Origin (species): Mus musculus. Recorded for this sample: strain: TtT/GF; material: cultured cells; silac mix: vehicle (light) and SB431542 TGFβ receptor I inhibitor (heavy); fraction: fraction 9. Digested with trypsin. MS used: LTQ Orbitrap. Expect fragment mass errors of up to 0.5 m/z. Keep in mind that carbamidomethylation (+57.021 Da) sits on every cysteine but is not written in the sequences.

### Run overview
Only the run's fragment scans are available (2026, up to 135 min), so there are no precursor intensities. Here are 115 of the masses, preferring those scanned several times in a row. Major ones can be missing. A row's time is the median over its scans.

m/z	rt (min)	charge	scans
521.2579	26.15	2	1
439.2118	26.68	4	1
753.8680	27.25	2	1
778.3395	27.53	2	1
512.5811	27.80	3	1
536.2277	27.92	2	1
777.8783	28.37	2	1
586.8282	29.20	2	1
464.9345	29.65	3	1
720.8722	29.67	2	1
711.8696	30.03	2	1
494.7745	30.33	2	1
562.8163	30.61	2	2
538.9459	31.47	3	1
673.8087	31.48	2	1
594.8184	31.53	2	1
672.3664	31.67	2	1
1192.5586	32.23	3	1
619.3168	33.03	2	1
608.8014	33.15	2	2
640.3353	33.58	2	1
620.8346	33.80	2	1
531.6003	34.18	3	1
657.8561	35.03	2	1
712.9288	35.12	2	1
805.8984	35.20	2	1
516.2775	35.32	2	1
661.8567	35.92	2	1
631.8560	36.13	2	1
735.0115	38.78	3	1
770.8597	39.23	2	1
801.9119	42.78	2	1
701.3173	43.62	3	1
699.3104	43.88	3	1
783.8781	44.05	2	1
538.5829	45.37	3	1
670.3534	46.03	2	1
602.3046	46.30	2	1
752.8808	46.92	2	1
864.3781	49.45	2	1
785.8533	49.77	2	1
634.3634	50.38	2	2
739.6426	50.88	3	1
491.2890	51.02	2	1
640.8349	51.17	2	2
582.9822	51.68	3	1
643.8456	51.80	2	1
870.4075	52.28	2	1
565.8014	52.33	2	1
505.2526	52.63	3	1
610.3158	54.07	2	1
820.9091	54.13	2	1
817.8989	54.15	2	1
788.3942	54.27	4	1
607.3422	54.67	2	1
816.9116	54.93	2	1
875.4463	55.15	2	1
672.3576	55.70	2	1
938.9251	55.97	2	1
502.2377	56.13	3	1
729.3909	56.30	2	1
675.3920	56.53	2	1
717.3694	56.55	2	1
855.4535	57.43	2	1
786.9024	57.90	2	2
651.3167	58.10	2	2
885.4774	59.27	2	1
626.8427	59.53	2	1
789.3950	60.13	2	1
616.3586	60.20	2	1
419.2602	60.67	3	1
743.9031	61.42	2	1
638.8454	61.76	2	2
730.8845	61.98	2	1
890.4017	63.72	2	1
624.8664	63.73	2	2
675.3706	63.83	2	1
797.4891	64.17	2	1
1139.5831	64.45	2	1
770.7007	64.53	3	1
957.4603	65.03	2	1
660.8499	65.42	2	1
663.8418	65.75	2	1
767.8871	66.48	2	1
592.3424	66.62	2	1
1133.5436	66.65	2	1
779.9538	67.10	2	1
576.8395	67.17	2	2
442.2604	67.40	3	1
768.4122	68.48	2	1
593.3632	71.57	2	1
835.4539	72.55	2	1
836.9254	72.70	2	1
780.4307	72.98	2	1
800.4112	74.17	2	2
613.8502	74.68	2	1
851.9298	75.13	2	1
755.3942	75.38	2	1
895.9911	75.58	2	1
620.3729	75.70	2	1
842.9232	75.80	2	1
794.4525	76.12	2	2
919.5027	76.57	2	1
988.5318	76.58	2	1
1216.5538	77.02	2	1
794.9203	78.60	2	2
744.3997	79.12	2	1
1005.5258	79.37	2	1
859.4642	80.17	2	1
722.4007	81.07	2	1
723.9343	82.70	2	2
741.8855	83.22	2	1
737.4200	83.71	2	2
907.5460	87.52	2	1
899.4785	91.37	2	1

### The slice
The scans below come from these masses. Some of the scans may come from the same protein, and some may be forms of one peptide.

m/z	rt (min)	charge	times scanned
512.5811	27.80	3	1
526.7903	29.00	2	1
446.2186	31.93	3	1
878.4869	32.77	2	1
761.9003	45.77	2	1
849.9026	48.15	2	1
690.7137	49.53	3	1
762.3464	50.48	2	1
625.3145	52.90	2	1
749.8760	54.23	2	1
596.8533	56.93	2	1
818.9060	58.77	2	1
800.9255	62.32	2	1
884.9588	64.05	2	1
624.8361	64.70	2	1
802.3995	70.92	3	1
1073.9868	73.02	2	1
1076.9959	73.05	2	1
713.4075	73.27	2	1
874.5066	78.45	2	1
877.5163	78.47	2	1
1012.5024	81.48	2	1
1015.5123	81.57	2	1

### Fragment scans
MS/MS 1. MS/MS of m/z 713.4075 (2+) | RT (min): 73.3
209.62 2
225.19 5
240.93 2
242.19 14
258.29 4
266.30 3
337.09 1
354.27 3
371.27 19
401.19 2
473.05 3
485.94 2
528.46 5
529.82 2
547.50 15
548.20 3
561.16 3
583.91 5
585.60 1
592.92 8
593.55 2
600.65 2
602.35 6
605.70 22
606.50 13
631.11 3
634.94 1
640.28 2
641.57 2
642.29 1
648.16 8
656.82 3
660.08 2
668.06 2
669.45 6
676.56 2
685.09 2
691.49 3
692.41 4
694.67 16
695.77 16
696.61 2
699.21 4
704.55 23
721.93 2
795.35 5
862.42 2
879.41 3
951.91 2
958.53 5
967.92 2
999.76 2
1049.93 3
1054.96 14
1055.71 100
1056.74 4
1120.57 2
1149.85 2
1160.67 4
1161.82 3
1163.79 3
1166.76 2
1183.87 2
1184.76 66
Marked peaks: {"225.19": "b2-NH3", "242.19": "b2", "266.30": "y2", "354.27": "b3-NH3", "371.27": "b3", "528.46": "y9++", "547.50": "y5", "592.92": "y10++", "648.16": "y11-H2O++", "694.67": "y6", "704.55": "parent-H2O++", "879.41": "b7", "958.53": "b8-H2O", "1055.71": "y9", "1056.74": "y9 iso1", "1160.67": "b10", "1161.82": "b10 iso1", "1166.76": "y10-H2O", "1184.76": "y10"}
Candidate peptides:
- IQEPYTFPAILK(+6) - 0.99
Source protein: N-acetylglucosamine-6-sulfatase (Gns, Q8BFR4)

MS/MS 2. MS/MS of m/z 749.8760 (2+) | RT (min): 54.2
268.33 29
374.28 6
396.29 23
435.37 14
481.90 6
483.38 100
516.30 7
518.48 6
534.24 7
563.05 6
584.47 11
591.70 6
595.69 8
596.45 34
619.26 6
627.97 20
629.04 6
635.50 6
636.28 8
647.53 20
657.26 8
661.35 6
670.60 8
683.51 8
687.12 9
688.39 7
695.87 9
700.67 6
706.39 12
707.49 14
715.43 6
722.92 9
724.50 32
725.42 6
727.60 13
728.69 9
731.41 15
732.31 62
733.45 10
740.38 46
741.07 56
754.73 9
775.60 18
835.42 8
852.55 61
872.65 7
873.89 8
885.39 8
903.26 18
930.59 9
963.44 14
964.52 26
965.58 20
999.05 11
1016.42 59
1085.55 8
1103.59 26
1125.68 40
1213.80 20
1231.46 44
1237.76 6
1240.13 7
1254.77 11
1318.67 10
Marked peaks: {"268.33": "y2", "374.28": "b3", "396.29": "y3", "483.38": "y4", "516.30": "b4-H2O", "534.24": "b4", "596.45": "y5", "627.97": "y10++", "647.53": "b5", "706.39": "y6-H2O", "707.49": "y6-NH3", "724.50": "y6", "725.42": "y6 iso1", "741.07": "parent-H2O++", "835.42": "y7-NH3", "852.55": "y7", "885.39": "b7-H2O", "1016.42": "b8", "1085.55": "b9-H2O", "1103.59": "b9", "1125.68": "y9", "1237.76": "y10-NH3", "1254.77": "y10", "1318.67": "b11"}
Candidate peptides:
- MIECIQQLSQSR(+6) - 0.99
Source protein: Deoxynucleoside triphosphate triphosphohydrolase SAMHD1 (Samhd1, Q60710)

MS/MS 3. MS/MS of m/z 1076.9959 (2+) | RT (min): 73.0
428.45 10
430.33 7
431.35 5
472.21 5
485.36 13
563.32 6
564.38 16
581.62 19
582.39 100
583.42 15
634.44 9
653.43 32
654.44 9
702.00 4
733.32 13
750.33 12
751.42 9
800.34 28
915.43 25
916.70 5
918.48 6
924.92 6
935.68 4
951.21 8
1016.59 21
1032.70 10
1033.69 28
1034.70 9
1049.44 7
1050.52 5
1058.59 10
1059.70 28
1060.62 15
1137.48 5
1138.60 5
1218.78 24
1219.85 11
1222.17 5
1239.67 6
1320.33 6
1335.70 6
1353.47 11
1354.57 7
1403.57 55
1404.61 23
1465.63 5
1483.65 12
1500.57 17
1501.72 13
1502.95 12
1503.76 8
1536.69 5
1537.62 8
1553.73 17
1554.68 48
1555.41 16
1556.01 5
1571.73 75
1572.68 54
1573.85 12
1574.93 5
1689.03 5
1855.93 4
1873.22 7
Marked peaks: {"428.45": "y3", "485.36": "y4", "563.32": "b5-NH3", "564.38": "y5-H2O", "582.39": "y5", "583.42": "y5 iso1", "634.44": "b6-NH3", "653.43": "y6", "654.44": "y6 iso1", "733.32": "b7-NH3", "750.33": "b7", "800.34": "y7", "915.43": "y8", "918.48": "b9-NH3", "935.68": "b9", "951.21": "y18-H2O++", "1016.59": "y9", "1049.44": "b10-NH3", "1050.52": "b10-NH3 iso1", "1137.48": "b11", "1218.78": "y11", "1219.85": "y11 iso1", "1335.70": "b13-H2O", "1353.47": "b13", "1354.57": "b13 iso1", "1403.57": "y13", "1404.61": "y13 iso1", "1483.65": "b14-NH3", "1500.57": "b14", "1501.72": "b14 iso1", "1553.73": "b15-H2O", "1554.68": "b15-NH3", "1556.01": "y15-H2O", "1571.73": "b15", "1572.68": "b15 iso1", "1855.93": "b18-NH3"}
Candidate peptides:
- YAACNAVGQMATDFAPGFQK(+6) - 0.99
Source protein: Importin-5 (Ipo5, Q8BKC5)

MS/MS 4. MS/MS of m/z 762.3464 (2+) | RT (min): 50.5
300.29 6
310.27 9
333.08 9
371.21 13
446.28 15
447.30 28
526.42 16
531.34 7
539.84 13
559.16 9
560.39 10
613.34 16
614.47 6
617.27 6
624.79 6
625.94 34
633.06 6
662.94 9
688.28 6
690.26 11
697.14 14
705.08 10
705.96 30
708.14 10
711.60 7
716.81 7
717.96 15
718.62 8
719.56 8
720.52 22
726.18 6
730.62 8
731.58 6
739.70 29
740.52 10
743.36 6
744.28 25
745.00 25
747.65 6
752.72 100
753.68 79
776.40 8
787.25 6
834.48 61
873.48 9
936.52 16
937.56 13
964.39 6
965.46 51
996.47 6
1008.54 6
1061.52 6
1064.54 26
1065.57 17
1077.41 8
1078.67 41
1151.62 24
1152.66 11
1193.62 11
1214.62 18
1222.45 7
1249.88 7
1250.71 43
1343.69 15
Marked peaks: {"310.27": "y2", "446.28": "b4", "447.30": "y3", "531.34": "a5", "539.84": "y8++", "560.39": "y4", "625.94": "y10++", "690.26": "b6", "705.96": "y11++", "720.52": "y5", "776.40": "a7", "834.48": "y6", "936.52": "a8", "964.39": "b8", "965.46": "y7", "1061.52": "y8-NH3", "1077.41": "b9", "1078.67": "y8", "1193.62": "y9", "1214.62": "b10", "1250.71": "y10", "1343.69": "b11"}
Candidate peptides:
- LCGDLMNCLHER(+6) - 0.99
Source protein: Protein kinase C and casein kinase substrate in neurons protein 2 (Pacsin2, Q9WVE8)

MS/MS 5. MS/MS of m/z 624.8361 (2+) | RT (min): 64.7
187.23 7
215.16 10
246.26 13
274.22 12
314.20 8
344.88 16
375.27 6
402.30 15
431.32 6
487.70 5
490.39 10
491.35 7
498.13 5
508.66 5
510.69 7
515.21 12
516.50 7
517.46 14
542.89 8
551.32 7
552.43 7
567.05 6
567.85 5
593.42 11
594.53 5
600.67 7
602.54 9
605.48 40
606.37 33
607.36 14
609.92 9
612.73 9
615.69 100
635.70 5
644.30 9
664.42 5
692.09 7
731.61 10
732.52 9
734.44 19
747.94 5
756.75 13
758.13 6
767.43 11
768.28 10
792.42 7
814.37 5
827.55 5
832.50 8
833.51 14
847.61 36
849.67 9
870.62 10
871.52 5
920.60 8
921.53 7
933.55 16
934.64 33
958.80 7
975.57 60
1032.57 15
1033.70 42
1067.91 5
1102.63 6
Marked peaks: no assignments
Candidate peptides: no peptide assigned

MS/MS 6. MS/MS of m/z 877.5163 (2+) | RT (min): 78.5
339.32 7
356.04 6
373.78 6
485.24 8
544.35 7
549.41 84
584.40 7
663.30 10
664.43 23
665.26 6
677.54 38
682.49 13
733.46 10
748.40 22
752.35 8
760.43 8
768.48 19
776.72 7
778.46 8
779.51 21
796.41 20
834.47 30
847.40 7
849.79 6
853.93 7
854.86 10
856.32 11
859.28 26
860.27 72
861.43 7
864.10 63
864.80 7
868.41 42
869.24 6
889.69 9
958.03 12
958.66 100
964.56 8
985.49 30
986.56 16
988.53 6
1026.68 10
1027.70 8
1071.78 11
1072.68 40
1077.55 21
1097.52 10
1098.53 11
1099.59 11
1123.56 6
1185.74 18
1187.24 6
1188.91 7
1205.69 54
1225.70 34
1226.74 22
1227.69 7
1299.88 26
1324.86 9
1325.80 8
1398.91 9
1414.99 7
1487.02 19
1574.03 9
Marked peaks: {"339.32": "y3", "356.04": "b3", "549.41": "y5", "584.40": "y11-H2O++", "664.43": "b6-H2O", "665.26": "b6-H2O iso1", "677.54": "y6", "682.49": "b6", "748.40": "y7", "768.48": "a7", "778.46": "b7-H2O", "779.51": "b7-NH3", "796.41": "b7", "868.41": "parent-H2O++", "958.66": "y9", "988.53": "b9-H2O", "1072.68": "y10", "1077.55": "b10", "1185.74": "y11", "1188.91": "b11-NH3", "1205.69": "b11", "1299.88": "y12", "1398.91": "y13", "1487.02": "b14", "1574.03": "b15"}
Candidate peptides:
- ELLVNLNPIAQPLASR(+6) - 0.99
Source protein: H/ACA ribonucleoprotein complex subunit 2 (Nhp2, Q9CRB2)

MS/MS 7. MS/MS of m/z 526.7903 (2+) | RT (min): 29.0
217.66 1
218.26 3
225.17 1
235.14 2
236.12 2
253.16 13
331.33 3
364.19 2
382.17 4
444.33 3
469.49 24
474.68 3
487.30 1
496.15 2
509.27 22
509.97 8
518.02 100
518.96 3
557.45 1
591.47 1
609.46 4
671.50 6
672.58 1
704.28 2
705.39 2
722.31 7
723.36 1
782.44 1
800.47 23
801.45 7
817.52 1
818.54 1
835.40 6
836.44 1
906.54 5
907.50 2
Marked peaks: {"218.26": "y2", "235.14": "b2-H2O", "253.16": "b2", "331.33": "y3", "364.19": "b3-H2O", "382.17": "b3", "444.33": "y4", "469.49": "y8++", "518.02": "parent-H2O++", "609.46": "b5", "671.50": "y6", "672.58": "y6 iso1", "722.31": "b6", "723.36": "b6 iso1", "800.47": "y7", "801.45": "y7 iso1", "835.40": "b7", "836.44": "b7 iso1", "906.54": "b8", "907.50": "b8 iso1"}
Candidate peptides:
- DHENIIIAK - 0.99
Source protein: Protein disulfide-isomerase (P4hb, P09103)

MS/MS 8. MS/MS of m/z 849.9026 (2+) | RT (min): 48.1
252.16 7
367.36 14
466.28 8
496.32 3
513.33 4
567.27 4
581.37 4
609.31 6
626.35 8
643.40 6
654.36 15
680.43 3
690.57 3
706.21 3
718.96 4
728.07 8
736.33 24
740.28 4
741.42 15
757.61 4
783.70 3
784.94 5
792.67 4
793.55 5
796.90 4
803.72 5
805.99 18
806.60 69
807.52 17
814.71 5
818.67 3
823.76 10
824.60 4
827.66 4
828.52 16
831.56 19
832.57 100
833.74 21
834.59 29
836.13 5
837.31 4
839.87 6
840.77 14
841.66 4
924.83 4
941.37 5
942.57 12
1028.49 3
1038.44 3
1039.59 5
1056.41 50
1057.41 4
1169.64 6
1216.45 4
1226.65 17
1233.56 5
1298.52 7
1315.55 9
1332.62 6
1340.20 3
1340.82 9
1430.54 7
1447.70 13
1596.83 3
Marked peaks: {"252.16": "y2", "367.36": "y3", "466.28": "y4", "513.33": "b5-NH3", "626.35": "b6-NH3", "643.40": "b6", "654.36": "y6", "736.33": "y14++", "740.28": "b7-NH3", "741.42": "y7", "757.61": "b7", "793.55": "y15++", "828.52": "y8", "840.77": "parent-H2O++", "941.37": "b9-NH3", "942.57": "y9", "1028.49": "b10-NH3", "1038.44": "y10-H2O", "1039.59": "y10-NH3", "1056.41": "y10", "1057.41": "y10 iso1", "1169.64": "y11", "1216.45": "b12-NH3", "1226.65": "y12", "1233.56": "b12", "1315.55": "b13-NH3", "1332.62": "b13", "1340.82": "y13", "1430.54": "b14-NH3", "1447.70": "b14"}
Candidate peptides:
- INMNGINNSSGMVDAR(+6) - 0.99
Source protein: Ubiquitin-conjugating enzyme E2 variant 2 (Ube2v2, Q9D2M8)

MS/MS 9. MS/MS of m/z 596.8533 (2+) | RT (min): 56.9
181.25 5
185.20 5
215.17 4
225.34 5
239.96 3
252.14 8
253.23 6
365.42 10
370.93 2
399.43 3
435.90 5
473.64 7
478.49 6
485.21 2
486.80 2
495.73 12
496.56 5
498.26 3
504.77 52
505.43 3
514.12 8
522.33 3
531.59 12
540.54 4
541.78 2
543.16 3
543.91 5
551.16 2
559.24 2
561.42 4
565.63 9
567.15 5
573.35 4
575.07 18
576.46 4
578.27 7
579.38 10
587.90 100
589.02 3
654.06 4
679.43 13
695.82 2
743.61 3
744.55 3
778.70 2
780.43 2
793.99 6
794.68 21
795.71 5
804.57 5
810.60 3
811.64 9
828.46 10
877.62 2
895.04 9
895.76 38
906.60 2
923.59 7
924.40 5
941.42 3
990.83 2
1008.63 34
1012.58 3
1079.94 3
Marked peaks: {"181.25": "y1", "185.20": "b2", "252.14": "y2", "365.42": "y3", "399.43": "b4", "478.49": "y4", "504.77": "y9++", "531.59": "y10-H2O++", "565.63": "y5", "587.90": "parent-H2O++", "679.43": "y6", "794.68": "y7", "795.71": "y7 iso1", "810.60": "b8-H2O", "811.64": "b8-NH3", "828.46": "b8", "877.62": "y8-H2O", "895.76": "y8", "923.59": "b9-H2O", "924.40": "b9-H2O iso1", "1008.63": "y9", "1012.58": "b10"}
Candidate peptides:
- IALTDNSLIAR(+6) - 0.99
Source protein: Large ribosomal subunit protein uL30 (Rpl7, P14148)

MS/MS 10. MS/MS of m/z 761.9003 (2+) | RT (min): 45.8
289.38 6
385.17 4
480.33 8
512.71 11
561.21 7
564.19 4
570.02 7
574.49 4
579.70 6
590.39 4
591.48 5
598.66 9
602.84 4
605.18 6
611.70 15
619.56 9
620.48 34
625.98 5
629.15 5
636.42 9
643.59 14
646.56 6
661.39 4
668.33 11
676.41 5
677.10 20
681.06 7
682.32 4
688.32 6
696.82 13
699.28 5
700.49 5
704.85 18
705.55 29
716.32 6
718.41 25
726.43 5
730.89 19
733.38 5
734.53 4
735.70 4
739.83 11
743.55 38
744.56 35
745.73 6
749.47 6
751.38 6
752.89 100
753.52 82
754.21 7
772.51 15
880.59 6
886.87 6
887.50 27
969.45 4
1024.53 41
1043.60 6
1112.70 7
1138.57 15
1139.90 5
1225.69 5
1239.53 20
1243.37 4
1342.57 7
Marked peaks: {"385.17": "b4", "480.33": "y4", "512.71": "y8++", "620.48": "y10++", "636.42": "b6", "643.59": "y5", "677.10": "y11++", "705.55": "y12++", "733.38": "b7-H2O", "751.38": "b7", "752.89": "parent-H2O++", "772.51": "y6", "880.59": "b8", "887.50": "y7", "1024.53": "y8", "1043.60": "b9", "1138.57": "y9", "1225.69": "b11-H2O", "1239.53": "y10", "1342.57": "b12"}
Candidate peptides:
- IGITNHDEYSLVR(+6) - 0.99
Source protein: Talin-1 (Tln1, P26039)

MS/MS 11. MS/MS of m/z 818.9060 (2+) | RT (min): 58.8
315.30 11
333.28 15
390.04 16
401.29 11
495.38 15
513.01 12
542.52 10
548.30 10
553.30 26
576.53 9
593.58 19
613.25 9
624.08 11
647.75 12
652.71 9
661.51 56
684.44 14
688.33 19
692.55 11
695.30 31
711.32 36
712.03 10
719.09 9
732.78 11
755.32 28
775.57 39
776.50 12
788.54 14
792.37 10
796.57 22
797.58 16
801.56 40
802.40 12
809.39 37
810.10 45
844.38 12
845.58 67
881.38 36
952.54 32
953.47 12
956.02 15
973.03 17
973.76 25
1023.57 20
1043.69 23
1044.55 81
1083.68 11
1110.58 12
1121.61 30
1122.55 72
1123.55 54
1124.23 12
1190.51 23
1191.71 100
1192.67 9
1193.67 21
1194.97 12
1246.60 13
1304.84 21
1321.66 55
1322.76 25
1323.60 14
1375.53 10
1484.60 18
Marked peaks: {"315.30": "b3-H2O", "333.28": "b3", "576.53": "b5-NH3", "593.58": "b5", "775.57": "b7-NH3", "776.50": "b7-NH3 iso1", "788.54": "y7", "810.10": "parent-H2O++", "845.58": "y8", "973.76": "y9", "1044.55": "y10", "1191.71": "y11", "1192.67": "y11 iso1", "1304.84": "y12"}
Candidate peptides:
- FNALFAQGNYSEAAK(+6) - 0.99
Source protein: Clathrin heavy chain 1 (Cltc, Q68FD5)

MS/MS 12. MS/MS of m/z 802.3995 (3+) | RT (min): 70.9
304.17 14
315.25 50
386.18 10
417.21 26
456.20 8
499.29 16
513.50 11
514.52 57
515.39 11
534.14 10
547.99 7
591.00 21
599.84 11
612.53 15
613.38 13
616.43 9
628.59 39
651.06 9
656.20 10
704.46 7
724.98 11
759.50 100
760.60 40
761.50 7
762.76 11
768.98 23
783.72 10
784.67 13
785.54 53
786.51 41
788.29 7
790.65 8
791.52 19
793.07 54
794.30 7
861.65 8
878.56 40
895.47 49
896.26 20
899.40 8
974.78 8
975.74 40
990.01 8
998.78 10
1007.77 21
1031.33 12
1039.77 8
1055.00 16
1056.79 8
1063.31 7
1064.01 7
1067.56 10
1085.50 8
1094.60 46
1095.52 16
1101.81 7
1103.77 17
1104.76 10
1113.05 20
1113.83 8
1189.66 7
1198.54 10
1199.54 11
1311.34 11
Marked peaks: {"417.21": "y3", "456.20": "b4", "514.52": "y4", "515.39": "y4 iso1", "547.99": "y9++", "591.00": "b11-H2O++", "599.84": "b11++", "616.43": "b5", "628.59": "y5", "651.06": "y17+++", "704.46": "y12++", "768.98": "y20+++", "791.52": "y6", "861.65": "y7-NH3", "878.56": "y7", "895.47": "y16++", "899.40": "b8", "975.74": "y17++", "1007.77": "y8", "1039.77": "y18++", "1067.56": "b10-H2O", "1085.50": "b10", "1094.60": "y9", "1095.52": "y9 iso1", "1113.05": "b20++", "1189.66": "y10-H2O", "1198.54": "b11"}
Candidate peptides:
- TPEQCPSVVSLLSESYNPHVR(+6) - 0.99
Source protein: 26S proteasome non-ATPase regulatory subunit 1 (Psmd1, Q3TXS7)

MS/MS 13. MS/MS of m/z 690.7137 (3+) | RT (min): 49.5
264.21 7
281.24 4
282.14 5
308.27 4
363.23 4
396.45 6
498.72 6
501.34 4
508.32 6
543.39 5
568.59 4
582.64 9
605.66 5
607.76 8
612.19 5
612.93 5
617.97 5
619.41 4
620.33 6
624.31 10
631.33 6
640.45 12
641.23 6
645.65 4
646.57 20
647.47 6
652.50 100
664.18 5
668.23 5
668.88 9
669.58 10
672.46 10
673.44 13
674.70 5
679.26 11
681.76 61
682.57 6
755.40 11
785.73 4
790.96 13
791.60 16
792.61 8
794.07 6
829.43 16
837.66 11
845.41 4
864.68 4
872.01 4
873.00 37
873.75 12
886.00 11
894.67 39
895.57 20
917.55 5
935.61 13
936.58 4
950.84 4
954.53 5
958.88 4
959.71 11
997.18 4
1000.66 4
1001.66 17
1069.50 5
Marked peaks: {"308.27": "b3-H2O", "508.32": "y4", "568.59": "y10++", "582.64": "y16+++", "640.45": "b12++ or b18+++", "652.50": "y18+++", "668.88": "y12++", "791.60": "y7", "792.61": "y7 iso1", "794.07": "y14++", "829.43": "y15++", "873.00": "y16++", "886.00": "b17-H2O++", "894.67": "b17++", "917.55": "b9-H2O", "935.61": "b9", "936.58": "b9 iso1", "959.71": "b18++", "1001.66": "y9"}
Candidate peptides:
- DPLSANHSLK(+6)PLPSVPEEK(+6) - 0.99
Source protein: Serine/threonine-protein kinase PAK 2 (Pak2, Q8CIN4)

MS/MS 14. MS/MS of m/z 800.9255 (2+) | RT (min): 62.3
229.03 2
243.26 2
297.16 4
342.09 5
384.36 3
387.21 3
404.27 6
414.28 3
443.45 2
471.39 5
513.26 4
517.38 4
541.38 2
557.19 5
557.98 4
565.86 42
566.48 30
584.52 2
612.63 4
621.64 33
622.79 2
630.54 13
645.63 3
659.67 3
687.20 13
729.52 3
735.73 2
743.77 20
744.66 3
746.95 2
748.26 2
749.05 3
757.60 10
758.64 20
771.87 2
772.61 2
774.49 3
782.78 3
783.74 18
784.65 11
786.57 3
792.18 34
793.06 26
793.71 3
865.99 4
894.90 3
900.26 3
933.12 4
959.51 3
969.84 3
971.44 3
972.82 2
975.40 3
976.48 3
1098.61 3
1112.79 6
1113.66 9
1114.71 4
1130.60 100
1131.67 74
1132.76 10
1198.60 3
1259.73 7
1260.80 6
Marked peaks: {"229.03": "b2", "387.21": "y3-NH3", "404.27": "y3", "471.39": "b4", "517.38": "y4", "565.86": "y10++", "621.64": "y11-H2O++", "630.54": "y5", "687.20": "y12++", "729.52": "y6", "743.77": "y13++", "792.18": "parent-H2O++", "959.51": "y8-NH3", "971.44": "b9", "1112.79": "y10-H2O", "1113.66": "y10-NH3", "1114.71": "y10-NH3 iso1", "1130.60": "y10", "1131.67": "y10 iso1", "1259.73": "y11", "1260.80": "y11 iso1"}
Candidate peptides:
- DLLEPGCSVLLNHK(+6) - 0.99
Source protein: 26S proteasome regulatory subunit 4 (Psmc1, P62192)

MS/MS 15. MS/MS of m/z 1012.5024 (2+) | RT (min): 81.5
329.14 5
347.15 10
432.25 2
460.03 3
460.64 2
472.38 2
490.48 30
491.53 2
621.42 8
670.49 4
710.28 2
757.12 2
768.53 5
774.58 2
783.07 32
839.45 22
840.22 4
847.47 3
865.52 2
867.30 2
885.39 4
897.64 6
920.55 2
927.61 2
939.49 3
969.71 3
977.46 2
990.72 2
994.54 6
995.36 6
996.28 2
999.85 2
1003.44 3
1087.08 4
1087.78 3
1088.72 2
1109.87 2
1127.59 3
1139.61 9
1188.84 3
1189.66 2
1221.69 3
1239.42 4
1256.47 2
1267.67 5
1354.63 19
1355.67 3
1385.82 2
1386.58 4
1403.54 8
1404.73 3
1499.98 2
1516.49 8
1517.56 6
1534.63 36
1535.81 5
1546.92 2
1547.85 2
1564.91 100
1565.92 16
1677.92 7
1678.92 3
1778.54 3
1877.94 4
Marked peaks: {"329.14": "b3-H2O", "347.15": "b3", "432.25": "a4", "472.38": "y4-H2O", "490.48": "y4", "491.53": "y4 iso1", "621.42": "y5", "670.49": "b6", "768.53": "y6", "783.07": "y13++", "839.45": "y14++", "885.39": "b8", "897.64": "y7", "1127.59": "b10", "1139.61": "y9", "1267.67": "y10", "1354.63": "y11", "1355.67": "y11 iso1", "1385.82": "b12-H2O", "1386.58": "b12-NH3", "1403.54": "b12", "1404.73": "b12 iso1", "1534.63": "b13", "1535.81": "b13 iso1", "1546.92": "y13-H2O", "1547.85": "y13-NH3", "1564.91": "y13", "1565.92": "y13 iso1", "1677.92": "y14", "1678.92": "y14 iso1", "1877.94": "b16"}
Candidate peptides:
- CSVLPLSQNQEFMPFVK - 0.99
Source protein: Glycine--tRNA ligase (Gars1, Q9CZD3)

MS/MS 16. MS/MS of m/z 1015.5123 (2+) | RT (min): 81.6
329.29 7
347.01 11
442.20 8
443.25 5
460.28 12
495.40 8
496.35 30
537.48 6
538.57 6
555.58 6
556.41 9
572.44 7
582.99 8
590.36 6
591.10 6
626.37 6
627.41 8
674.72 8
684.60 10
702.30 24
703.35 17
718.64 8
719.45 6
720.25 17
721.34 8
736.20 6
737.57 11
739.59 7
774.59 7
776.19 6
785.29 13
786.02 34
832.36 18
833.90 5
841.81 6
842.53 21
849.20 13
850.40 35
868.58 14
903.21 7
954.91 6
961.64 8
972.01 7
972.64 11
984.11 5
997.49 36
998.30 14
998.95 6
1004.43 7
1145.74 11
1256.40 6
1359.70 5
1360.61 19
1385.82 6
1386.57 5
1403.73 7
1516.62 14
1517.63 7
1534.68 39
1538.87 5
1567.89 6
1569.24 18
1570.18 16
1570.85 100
Against scan 15, the neutral mass is about 6.02 Da heavier. Shared peaks include that scan's b3, b12 and b13. Moved by the same mass: scan 15's y4 to 496.35, y5 to 627.41, y6 to 774.59, y9 to 1145.74, y11 to 1360.61.
Marked peaks: {"329.29": "b3-H2O", "347.01": "b3", "442.20": "b4-H2O", "460.28": "b4", "496.35": "y4", "627.41": "y5", "737.57": "y12++", "774.59": "y6", "786.02": "y13++", "842.53": "y14++", "1145.74": "y9", "1360.61": "y11", "1385.82": "b12-H2O", "1386.57": "b12-NH3", "1403.73": "b12", "1516.62": "b13-H2O", "1534.68": "b13", "1570.85": "y13"}
Candidate peptides:
- CSVLPLSQNQEFMPFVK(+6) - 0.99
Source protein: Glycine--tRNA ligase (Gars1, Q9CZD3)

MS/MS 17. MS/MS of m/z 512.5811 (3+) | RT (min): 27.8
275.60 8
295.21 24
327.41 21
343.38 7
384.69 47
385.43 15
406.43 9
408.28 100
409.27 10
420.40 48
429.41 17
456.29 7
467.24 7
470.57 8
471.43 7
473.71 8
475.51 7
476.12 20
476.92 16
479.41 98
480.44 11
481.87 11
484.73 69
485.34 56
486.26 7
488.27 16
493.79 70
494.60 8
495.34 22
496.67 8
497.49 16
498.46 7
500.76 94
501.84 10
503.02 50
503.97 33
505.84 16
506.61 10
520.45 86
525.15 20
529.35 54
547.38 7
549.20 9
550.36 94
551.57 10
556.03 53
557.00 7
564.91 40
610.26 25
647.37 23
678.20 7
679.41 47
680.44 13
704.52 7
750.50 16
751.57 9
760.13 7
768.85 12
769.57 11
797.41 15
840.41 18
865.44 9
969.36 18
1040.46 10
Marked peaks: {"275.60": "y5++", "295.21": "y2", "384.69": "b6-H2O++", "408.28": "y3", "409.27": "y3 iso1", "420.40": "b7-H2O++", "429.41": "b7++", "479.41": "y4", "480.44": "y4 iso1", "484.73": "b8-H2O++", "488.27": "y9-H2O++", "493.79": "b8++", "497.49": "y9++", "520.45": "b9-H2O++", "525.15": "b4-H2O", "529.35": "b9++", "550.36": "y5", "564.91": "b10++", "647.37": "y11++", "678.20": "b12++", "679.41": "y6", "680.44": "y6 iso1", "704.52": "y12++", "750.50": "y7", "751.57": "y7 iso1", "865.44": "y8", "969.36": "b8-NH3", "1040.46": "b9-NH3"}
Candidate peptides:
- QNYHQDAEAAINR(+6) - 0.99
Source protein: Ferritin heavy chain (Fth1, P09528)

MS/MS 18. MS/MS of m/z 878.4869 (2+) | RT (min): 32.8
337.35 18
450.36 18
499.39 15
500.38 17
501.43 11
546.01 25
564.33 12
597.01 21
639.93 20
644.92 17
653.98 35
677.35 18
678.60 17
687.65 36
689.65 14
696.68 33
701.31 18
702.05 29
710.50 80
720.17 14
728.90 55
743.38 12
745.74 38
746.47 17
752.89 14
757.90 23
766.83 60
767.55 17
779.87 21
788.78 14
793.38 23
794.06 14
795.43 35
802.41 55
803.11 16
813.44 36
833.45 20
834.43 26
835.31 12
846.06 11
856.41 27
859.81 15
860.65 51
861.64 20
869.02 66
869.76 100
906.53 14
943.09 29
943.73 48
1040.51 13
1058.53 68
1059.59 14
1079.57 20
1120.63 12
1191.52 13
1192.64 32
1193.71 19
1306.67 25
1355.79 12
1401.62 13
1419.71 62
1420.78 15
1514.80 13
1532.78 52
Marked peaks: {"337.35": "y3", "450.36": "y4", "564.33": "b5", "597.01": "y10++", "653.98": "b11++", "677.35": "y6", "678.60": "y11++", "710.50": "b12++", "728.90": "y12++", "766.83": "b13++", "793.38": "y13++ or b14-H2O++", "795.43": "b7-H2O", "802.41": "b14++", "813.44": "b7", "869.76": "parent-H2O++", "943.73": "y8", "1040.51": "y9-H2O", "1058.53": "y9", "1059.59": "y9 iso1", "1079.57": "b9", "1192.64": "y10", "1193.71": "y10 iso1", "1306.67": "b11", "1355.79": "y11", "1401.62": "b12-H2O", "1419.71": "b12", "1420.78": "b12 iso1", "1514.80": "b13-H2O", "1532.78": "b13"}
Candidate peptides:
- LGETYK(+6)DHENIIIAK(+6) - 0.99
Source protein: Protein disulfide-isomerase (P4hb, P09103)

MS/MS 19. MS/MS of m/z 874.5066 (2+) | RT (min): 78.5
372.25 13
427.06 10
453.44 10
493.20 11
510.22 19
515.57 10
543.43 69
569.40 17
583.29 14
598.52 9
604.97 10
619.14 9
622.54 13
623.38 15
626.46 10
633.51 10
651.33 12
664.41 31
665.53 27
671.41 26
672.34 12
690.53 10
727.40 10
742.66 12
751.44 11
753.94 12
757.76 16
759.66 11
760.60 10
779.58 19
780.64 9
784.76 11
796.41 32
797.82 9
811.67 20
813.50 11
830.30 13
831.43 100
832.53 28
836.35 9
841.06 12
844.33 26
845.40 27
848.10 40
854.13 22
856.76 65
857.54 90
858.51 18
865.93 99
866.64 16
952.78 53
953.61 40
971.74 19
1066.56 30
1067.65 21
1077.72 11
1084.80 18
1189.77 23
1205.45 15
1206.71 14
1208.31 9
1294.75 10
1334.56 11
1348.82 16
Compared with scan 6, the neutral mass is about 6.02 Da lighter. Recurring here: scan 6's b7 and b10. Shifted by that mass: scan 6's y5 to 543.43, y6 to 671.41, y7 to 742.66, y9 to 952.78, y10 to 1066.56.
Marked peaks: {"543.43": "y5", "569.40": "b5", "664.41": "b6-H2O", "671.41": "y6", "672.34": "y6 iso1", "742.66": "y7", "779.58": "b7-NH3", "780.64": "b7-NH3 iso1", "796.41": "b7", "865.93": "parent-H2O++", "952.78": "y9", "953.61": "y9 iso1", "1066.56": "y10", "1067.65": "y10 iso1", "1077.72": "b10"}
Candidate peptides:
- ELLVNLNPIAQPLASR - 0.90
Source protein: H/ACA ribonucleoprotein complex subunit 2 (Nhp2, Q9CRB2)

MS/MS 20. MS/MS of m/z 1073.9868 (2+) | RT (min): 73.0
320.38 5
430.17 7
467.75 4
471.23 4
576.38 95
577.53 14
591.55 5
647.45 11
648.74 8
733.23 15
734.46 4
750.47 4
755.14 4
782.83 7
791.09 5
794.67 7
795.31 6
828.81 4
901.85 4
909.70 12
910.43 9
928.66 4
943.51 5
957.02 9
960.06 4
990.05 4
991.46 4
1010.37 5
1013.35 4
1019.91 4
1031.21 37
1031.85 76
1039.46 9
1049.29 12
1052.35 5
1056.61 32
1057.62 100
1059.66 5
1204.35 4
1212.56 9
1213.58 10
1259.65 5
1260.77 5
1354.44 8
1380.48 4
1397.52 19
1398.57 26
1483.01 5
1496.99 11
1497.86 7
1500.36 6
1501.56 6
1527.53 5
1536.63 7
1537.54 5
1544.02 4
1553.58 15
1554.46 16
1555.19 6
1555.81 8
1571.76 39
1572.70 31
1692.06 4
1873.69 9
Compared with scan 3, this peptide measures about 6.02 Da lighter. Shared peaks include that scan's b7 and b15. Shifted by that mass: that scan's y5 to 576.38, y6 to 647.45, y7 to 794.67, y8 to 909.70, y11 to 1212.56.
Marked peaks: {"576.38": "y5", "577.53": "y5 iso1", "647.45": "y6", "733.23": "b7-NH3", "750.47": "b7", "794.67": "y7", "909.70": "y8", "957.02": "y18++", "1212.56": "y11", "1397.52": "y13", "1496.99": "y14", "1497.86": "y14 iso1", "1553.58": "b15-H2O", "1554.46": "b15-H2O iso1", "1571.76": "b15", "1572.70": "b15 iso1"}
Candidate peptides:
- YAACNAVGQMATDFAPGFQK - 0.90
Source protein: Importin-5 (Ipo5, Q8BKC5)

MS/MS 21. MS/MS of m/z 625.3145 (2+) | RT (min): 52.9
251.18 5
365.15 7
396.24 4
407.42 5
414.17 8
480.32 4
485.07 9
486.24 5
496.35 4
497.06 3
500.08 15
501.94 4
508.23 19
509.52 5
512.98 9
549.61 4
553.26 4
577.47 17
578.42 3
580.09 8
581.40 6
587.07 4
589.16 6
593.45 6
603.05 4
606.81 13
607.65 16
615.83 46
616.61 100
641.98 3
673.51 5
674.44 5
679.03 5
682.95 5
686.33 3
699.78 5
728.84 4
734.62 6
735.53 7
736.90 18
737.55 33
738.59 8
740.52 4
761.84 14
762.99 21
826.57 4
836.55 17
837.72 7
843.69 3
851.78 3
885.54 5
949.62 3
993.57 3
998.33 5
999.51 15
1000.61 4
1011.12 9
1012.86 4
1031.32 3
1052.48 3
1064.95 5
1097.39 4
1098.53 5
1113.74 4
Marked peaks: {"251.18": "b2", "365.15": "y3", "396.24": "b3-H2O", "414.17": "b3", "480.32": "y4", "485.07": "a4", "512.98": "b4", "577.47": "y5", "578.42": "y5 iso1", "616.61": "parent-H2O++", "737.55": "y6", "738.59": "y6 iso1", "836.55": "y7", "837.72": "y7 iso1", "998.33": "b8", "999.51": "y8", "1000.61": "y8 iso1", "1097.39": "b9"}
Candidate peptides:
- YSYVCPDLVK(+6) - 0.99
Source protein: Actin-related protein 3 (Actr3, Q99JY9)

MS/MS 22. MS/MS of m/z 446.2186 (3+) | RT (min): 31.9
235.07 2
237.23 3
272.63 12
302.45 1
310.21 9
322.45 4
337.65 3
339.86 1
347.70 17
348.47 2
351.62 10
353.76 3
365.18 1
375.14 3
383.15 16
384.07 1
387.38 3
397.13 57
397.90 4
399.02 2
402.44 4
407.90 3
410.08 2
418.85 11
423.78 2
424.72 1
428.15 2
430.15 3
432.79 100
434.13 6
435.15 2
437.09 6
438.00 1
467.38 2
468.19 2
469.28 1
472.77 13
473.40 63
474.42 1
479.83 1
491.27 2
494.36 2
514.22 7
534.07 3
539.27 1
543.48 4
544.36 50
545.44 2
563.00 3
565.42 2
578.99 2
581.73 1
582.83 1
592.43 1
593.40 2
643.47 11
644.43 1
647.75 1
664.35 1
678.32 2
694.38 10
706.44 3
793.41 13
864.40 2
Marked peaks: {"237.23": "y3++", "272.63": "y4++", "310.21": "y2", "347.70": "b6++", "397.13": "b7++", "432.79": "b8++", "473.40": "y3", "474.42": "y3 iso1", "494.36": "y8++", "514.22": "b9++", "544.36": "y4", "545.44": "y4 iso1", "563.00": "y9++", "643.47": "y5", "644.43": "y5 iso1", "694.38": "b6", "793.41": "b7", "864.40": "b8"}
Candidate peptides:
- DPHLACVAYER(+6) - 0.99
Source protein: Clathrin heavy chain 1 (Cltc, Q68FD5)

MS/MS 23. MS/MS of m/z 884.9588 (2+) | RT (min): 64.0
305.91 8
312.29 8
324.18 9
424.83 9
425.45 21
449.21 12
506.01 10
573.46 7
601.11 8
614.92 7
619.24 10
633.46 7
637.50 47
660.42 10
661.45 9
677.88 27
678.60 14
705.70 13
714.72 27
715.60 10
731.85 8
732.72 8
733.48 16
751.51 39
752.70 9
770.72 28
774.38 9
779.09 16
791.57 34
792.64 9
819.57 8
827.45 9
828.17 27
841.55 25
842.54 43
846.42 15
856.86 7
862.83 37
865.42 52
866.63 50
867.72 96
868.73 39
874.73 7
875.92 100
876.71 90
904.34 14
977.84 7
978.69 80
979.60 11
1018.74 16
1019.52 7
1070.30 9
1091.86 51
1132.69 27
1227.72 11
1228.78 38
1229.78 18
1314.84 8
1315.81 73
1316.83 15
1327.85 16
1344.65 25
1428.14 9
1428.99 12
Marked peaks: {"312.29": "y2", "324.18": "b3-NH3", "425.45": "y3", "614.92": "y10++", "637.50": "y5", "660.42": "b6-H2O", "733.48": "y6-H2O", "751.51": "y6", "752.70": "y6 iso1", "770.72": "y13-H2O++", "791.57": "b7", "792.64": "b7 iso1", "828.17": "y14++", "865.42": "y7", "875.92": "parent-H2O++", "978.69": "y8", "979.60": "y8 iso1", "1018.74": "b9", "1091.86": "y9", "1132.69": "b10", "1228.78": "y10", "1229.78": "b11", "1315.81": "y11", "1316.83": "y11 iso1", "1327.85": "b12-NH3", "1344.65": "b12", "1428.99": "y12"}
Candidate peptides:
- NPEISHLLNNPDIMR(+6) - 0.99
Source protein: Ubiquilin-2 (Ubqln2, Q9QZM0)

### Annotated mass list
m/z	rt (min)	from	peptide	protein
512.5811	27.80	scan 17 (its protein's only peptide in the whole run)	QNYHQDAEAAINR(+6)	Fth1 (rests on one peptide)
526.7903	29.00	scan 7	DHENIIIAK	P4hb
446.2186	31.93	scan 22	DPHLACVAYER(+6)	Cltc
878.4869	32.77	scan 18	LGETYK(+6)DHENIIIAK(+6)	P4hb
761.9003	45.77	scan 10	IGITNHDEYSLVR(+6)	Tln1
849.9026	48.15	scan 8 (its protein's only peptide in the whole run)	INMNGINNSSGMVDAR(+6)	Ube2v2 (rests on one peptide)
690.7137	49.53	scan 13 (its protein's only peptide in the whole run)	DPLSANHSLK(+6)PLPSVPEEK(+6)	Pak2 (rests on one peptide)
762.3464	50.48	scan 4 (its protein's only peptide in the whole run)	LCGDLMNCLHER(+6)	Pacsin2 (rests on one peptide)
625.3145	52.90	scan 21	YSYVCPDLVK(+6)	Actr3
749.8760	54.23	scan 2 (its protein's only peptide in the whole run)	MIECIQQLSQSR(+6)	Samhd1 (rests on one peptide)
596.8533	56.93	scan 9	IALTDNSLIAR(+6)	Rpl7
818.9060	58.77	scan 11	FNALFAQGNYSEAAK(+6)	Cltc
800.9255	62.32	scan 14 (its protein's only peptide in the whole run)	DLLEPGCSVLLNHK(+6)	Psmc1 (rests on one peptide)
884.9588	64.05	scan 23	NPEISHLLNNPDIMR(+6)	Ubqln2
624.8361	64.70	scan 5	unknown	-
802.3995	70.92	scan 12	TPEQCPSVVSLLSESYNPHVR(+6)	Psmd1
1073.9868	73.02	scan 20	YAACNAVGQMATDFAPGFQK	Ipo5
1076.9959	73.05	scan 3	YAACNAVGQMATDFAPGFQK(+6)	Ipo5
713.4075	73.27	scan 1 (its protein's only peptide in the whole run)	IQEPYTFPAILK(+6)	Gns (rests on one peptide)
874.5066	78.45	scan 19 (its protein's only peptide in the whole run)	ELLVNLNPIAQPLASR	Nhp2 (rests on one peptide)
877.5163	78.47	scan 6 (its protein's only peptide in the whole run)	ELLVNLNPIAQPLASR(+6)	Nhp2 (rests on one peptide)
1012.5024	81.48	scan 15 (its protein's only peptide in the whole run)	CSVLPLSQNQEFMPFVK	Gars1 (rests on one peptide)
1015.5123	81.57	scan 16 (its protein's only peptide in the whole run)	CSVLPLSQNQEFMPFVK(+6)	Gars1 (rests on one peptide)

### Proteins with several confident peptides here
- Scans 7 and 18: 2 peptides of Protein disulfide-isomerase (P4hb, P09103). These scans cover residues 412-426 of its 509 residues.
- Scans 11 and 22: 2 peptides of Clathrin heavy chain 1 (Cltc, Q68FD5). These scans cover residues 368-382 and 913-923 of its 1675 residues.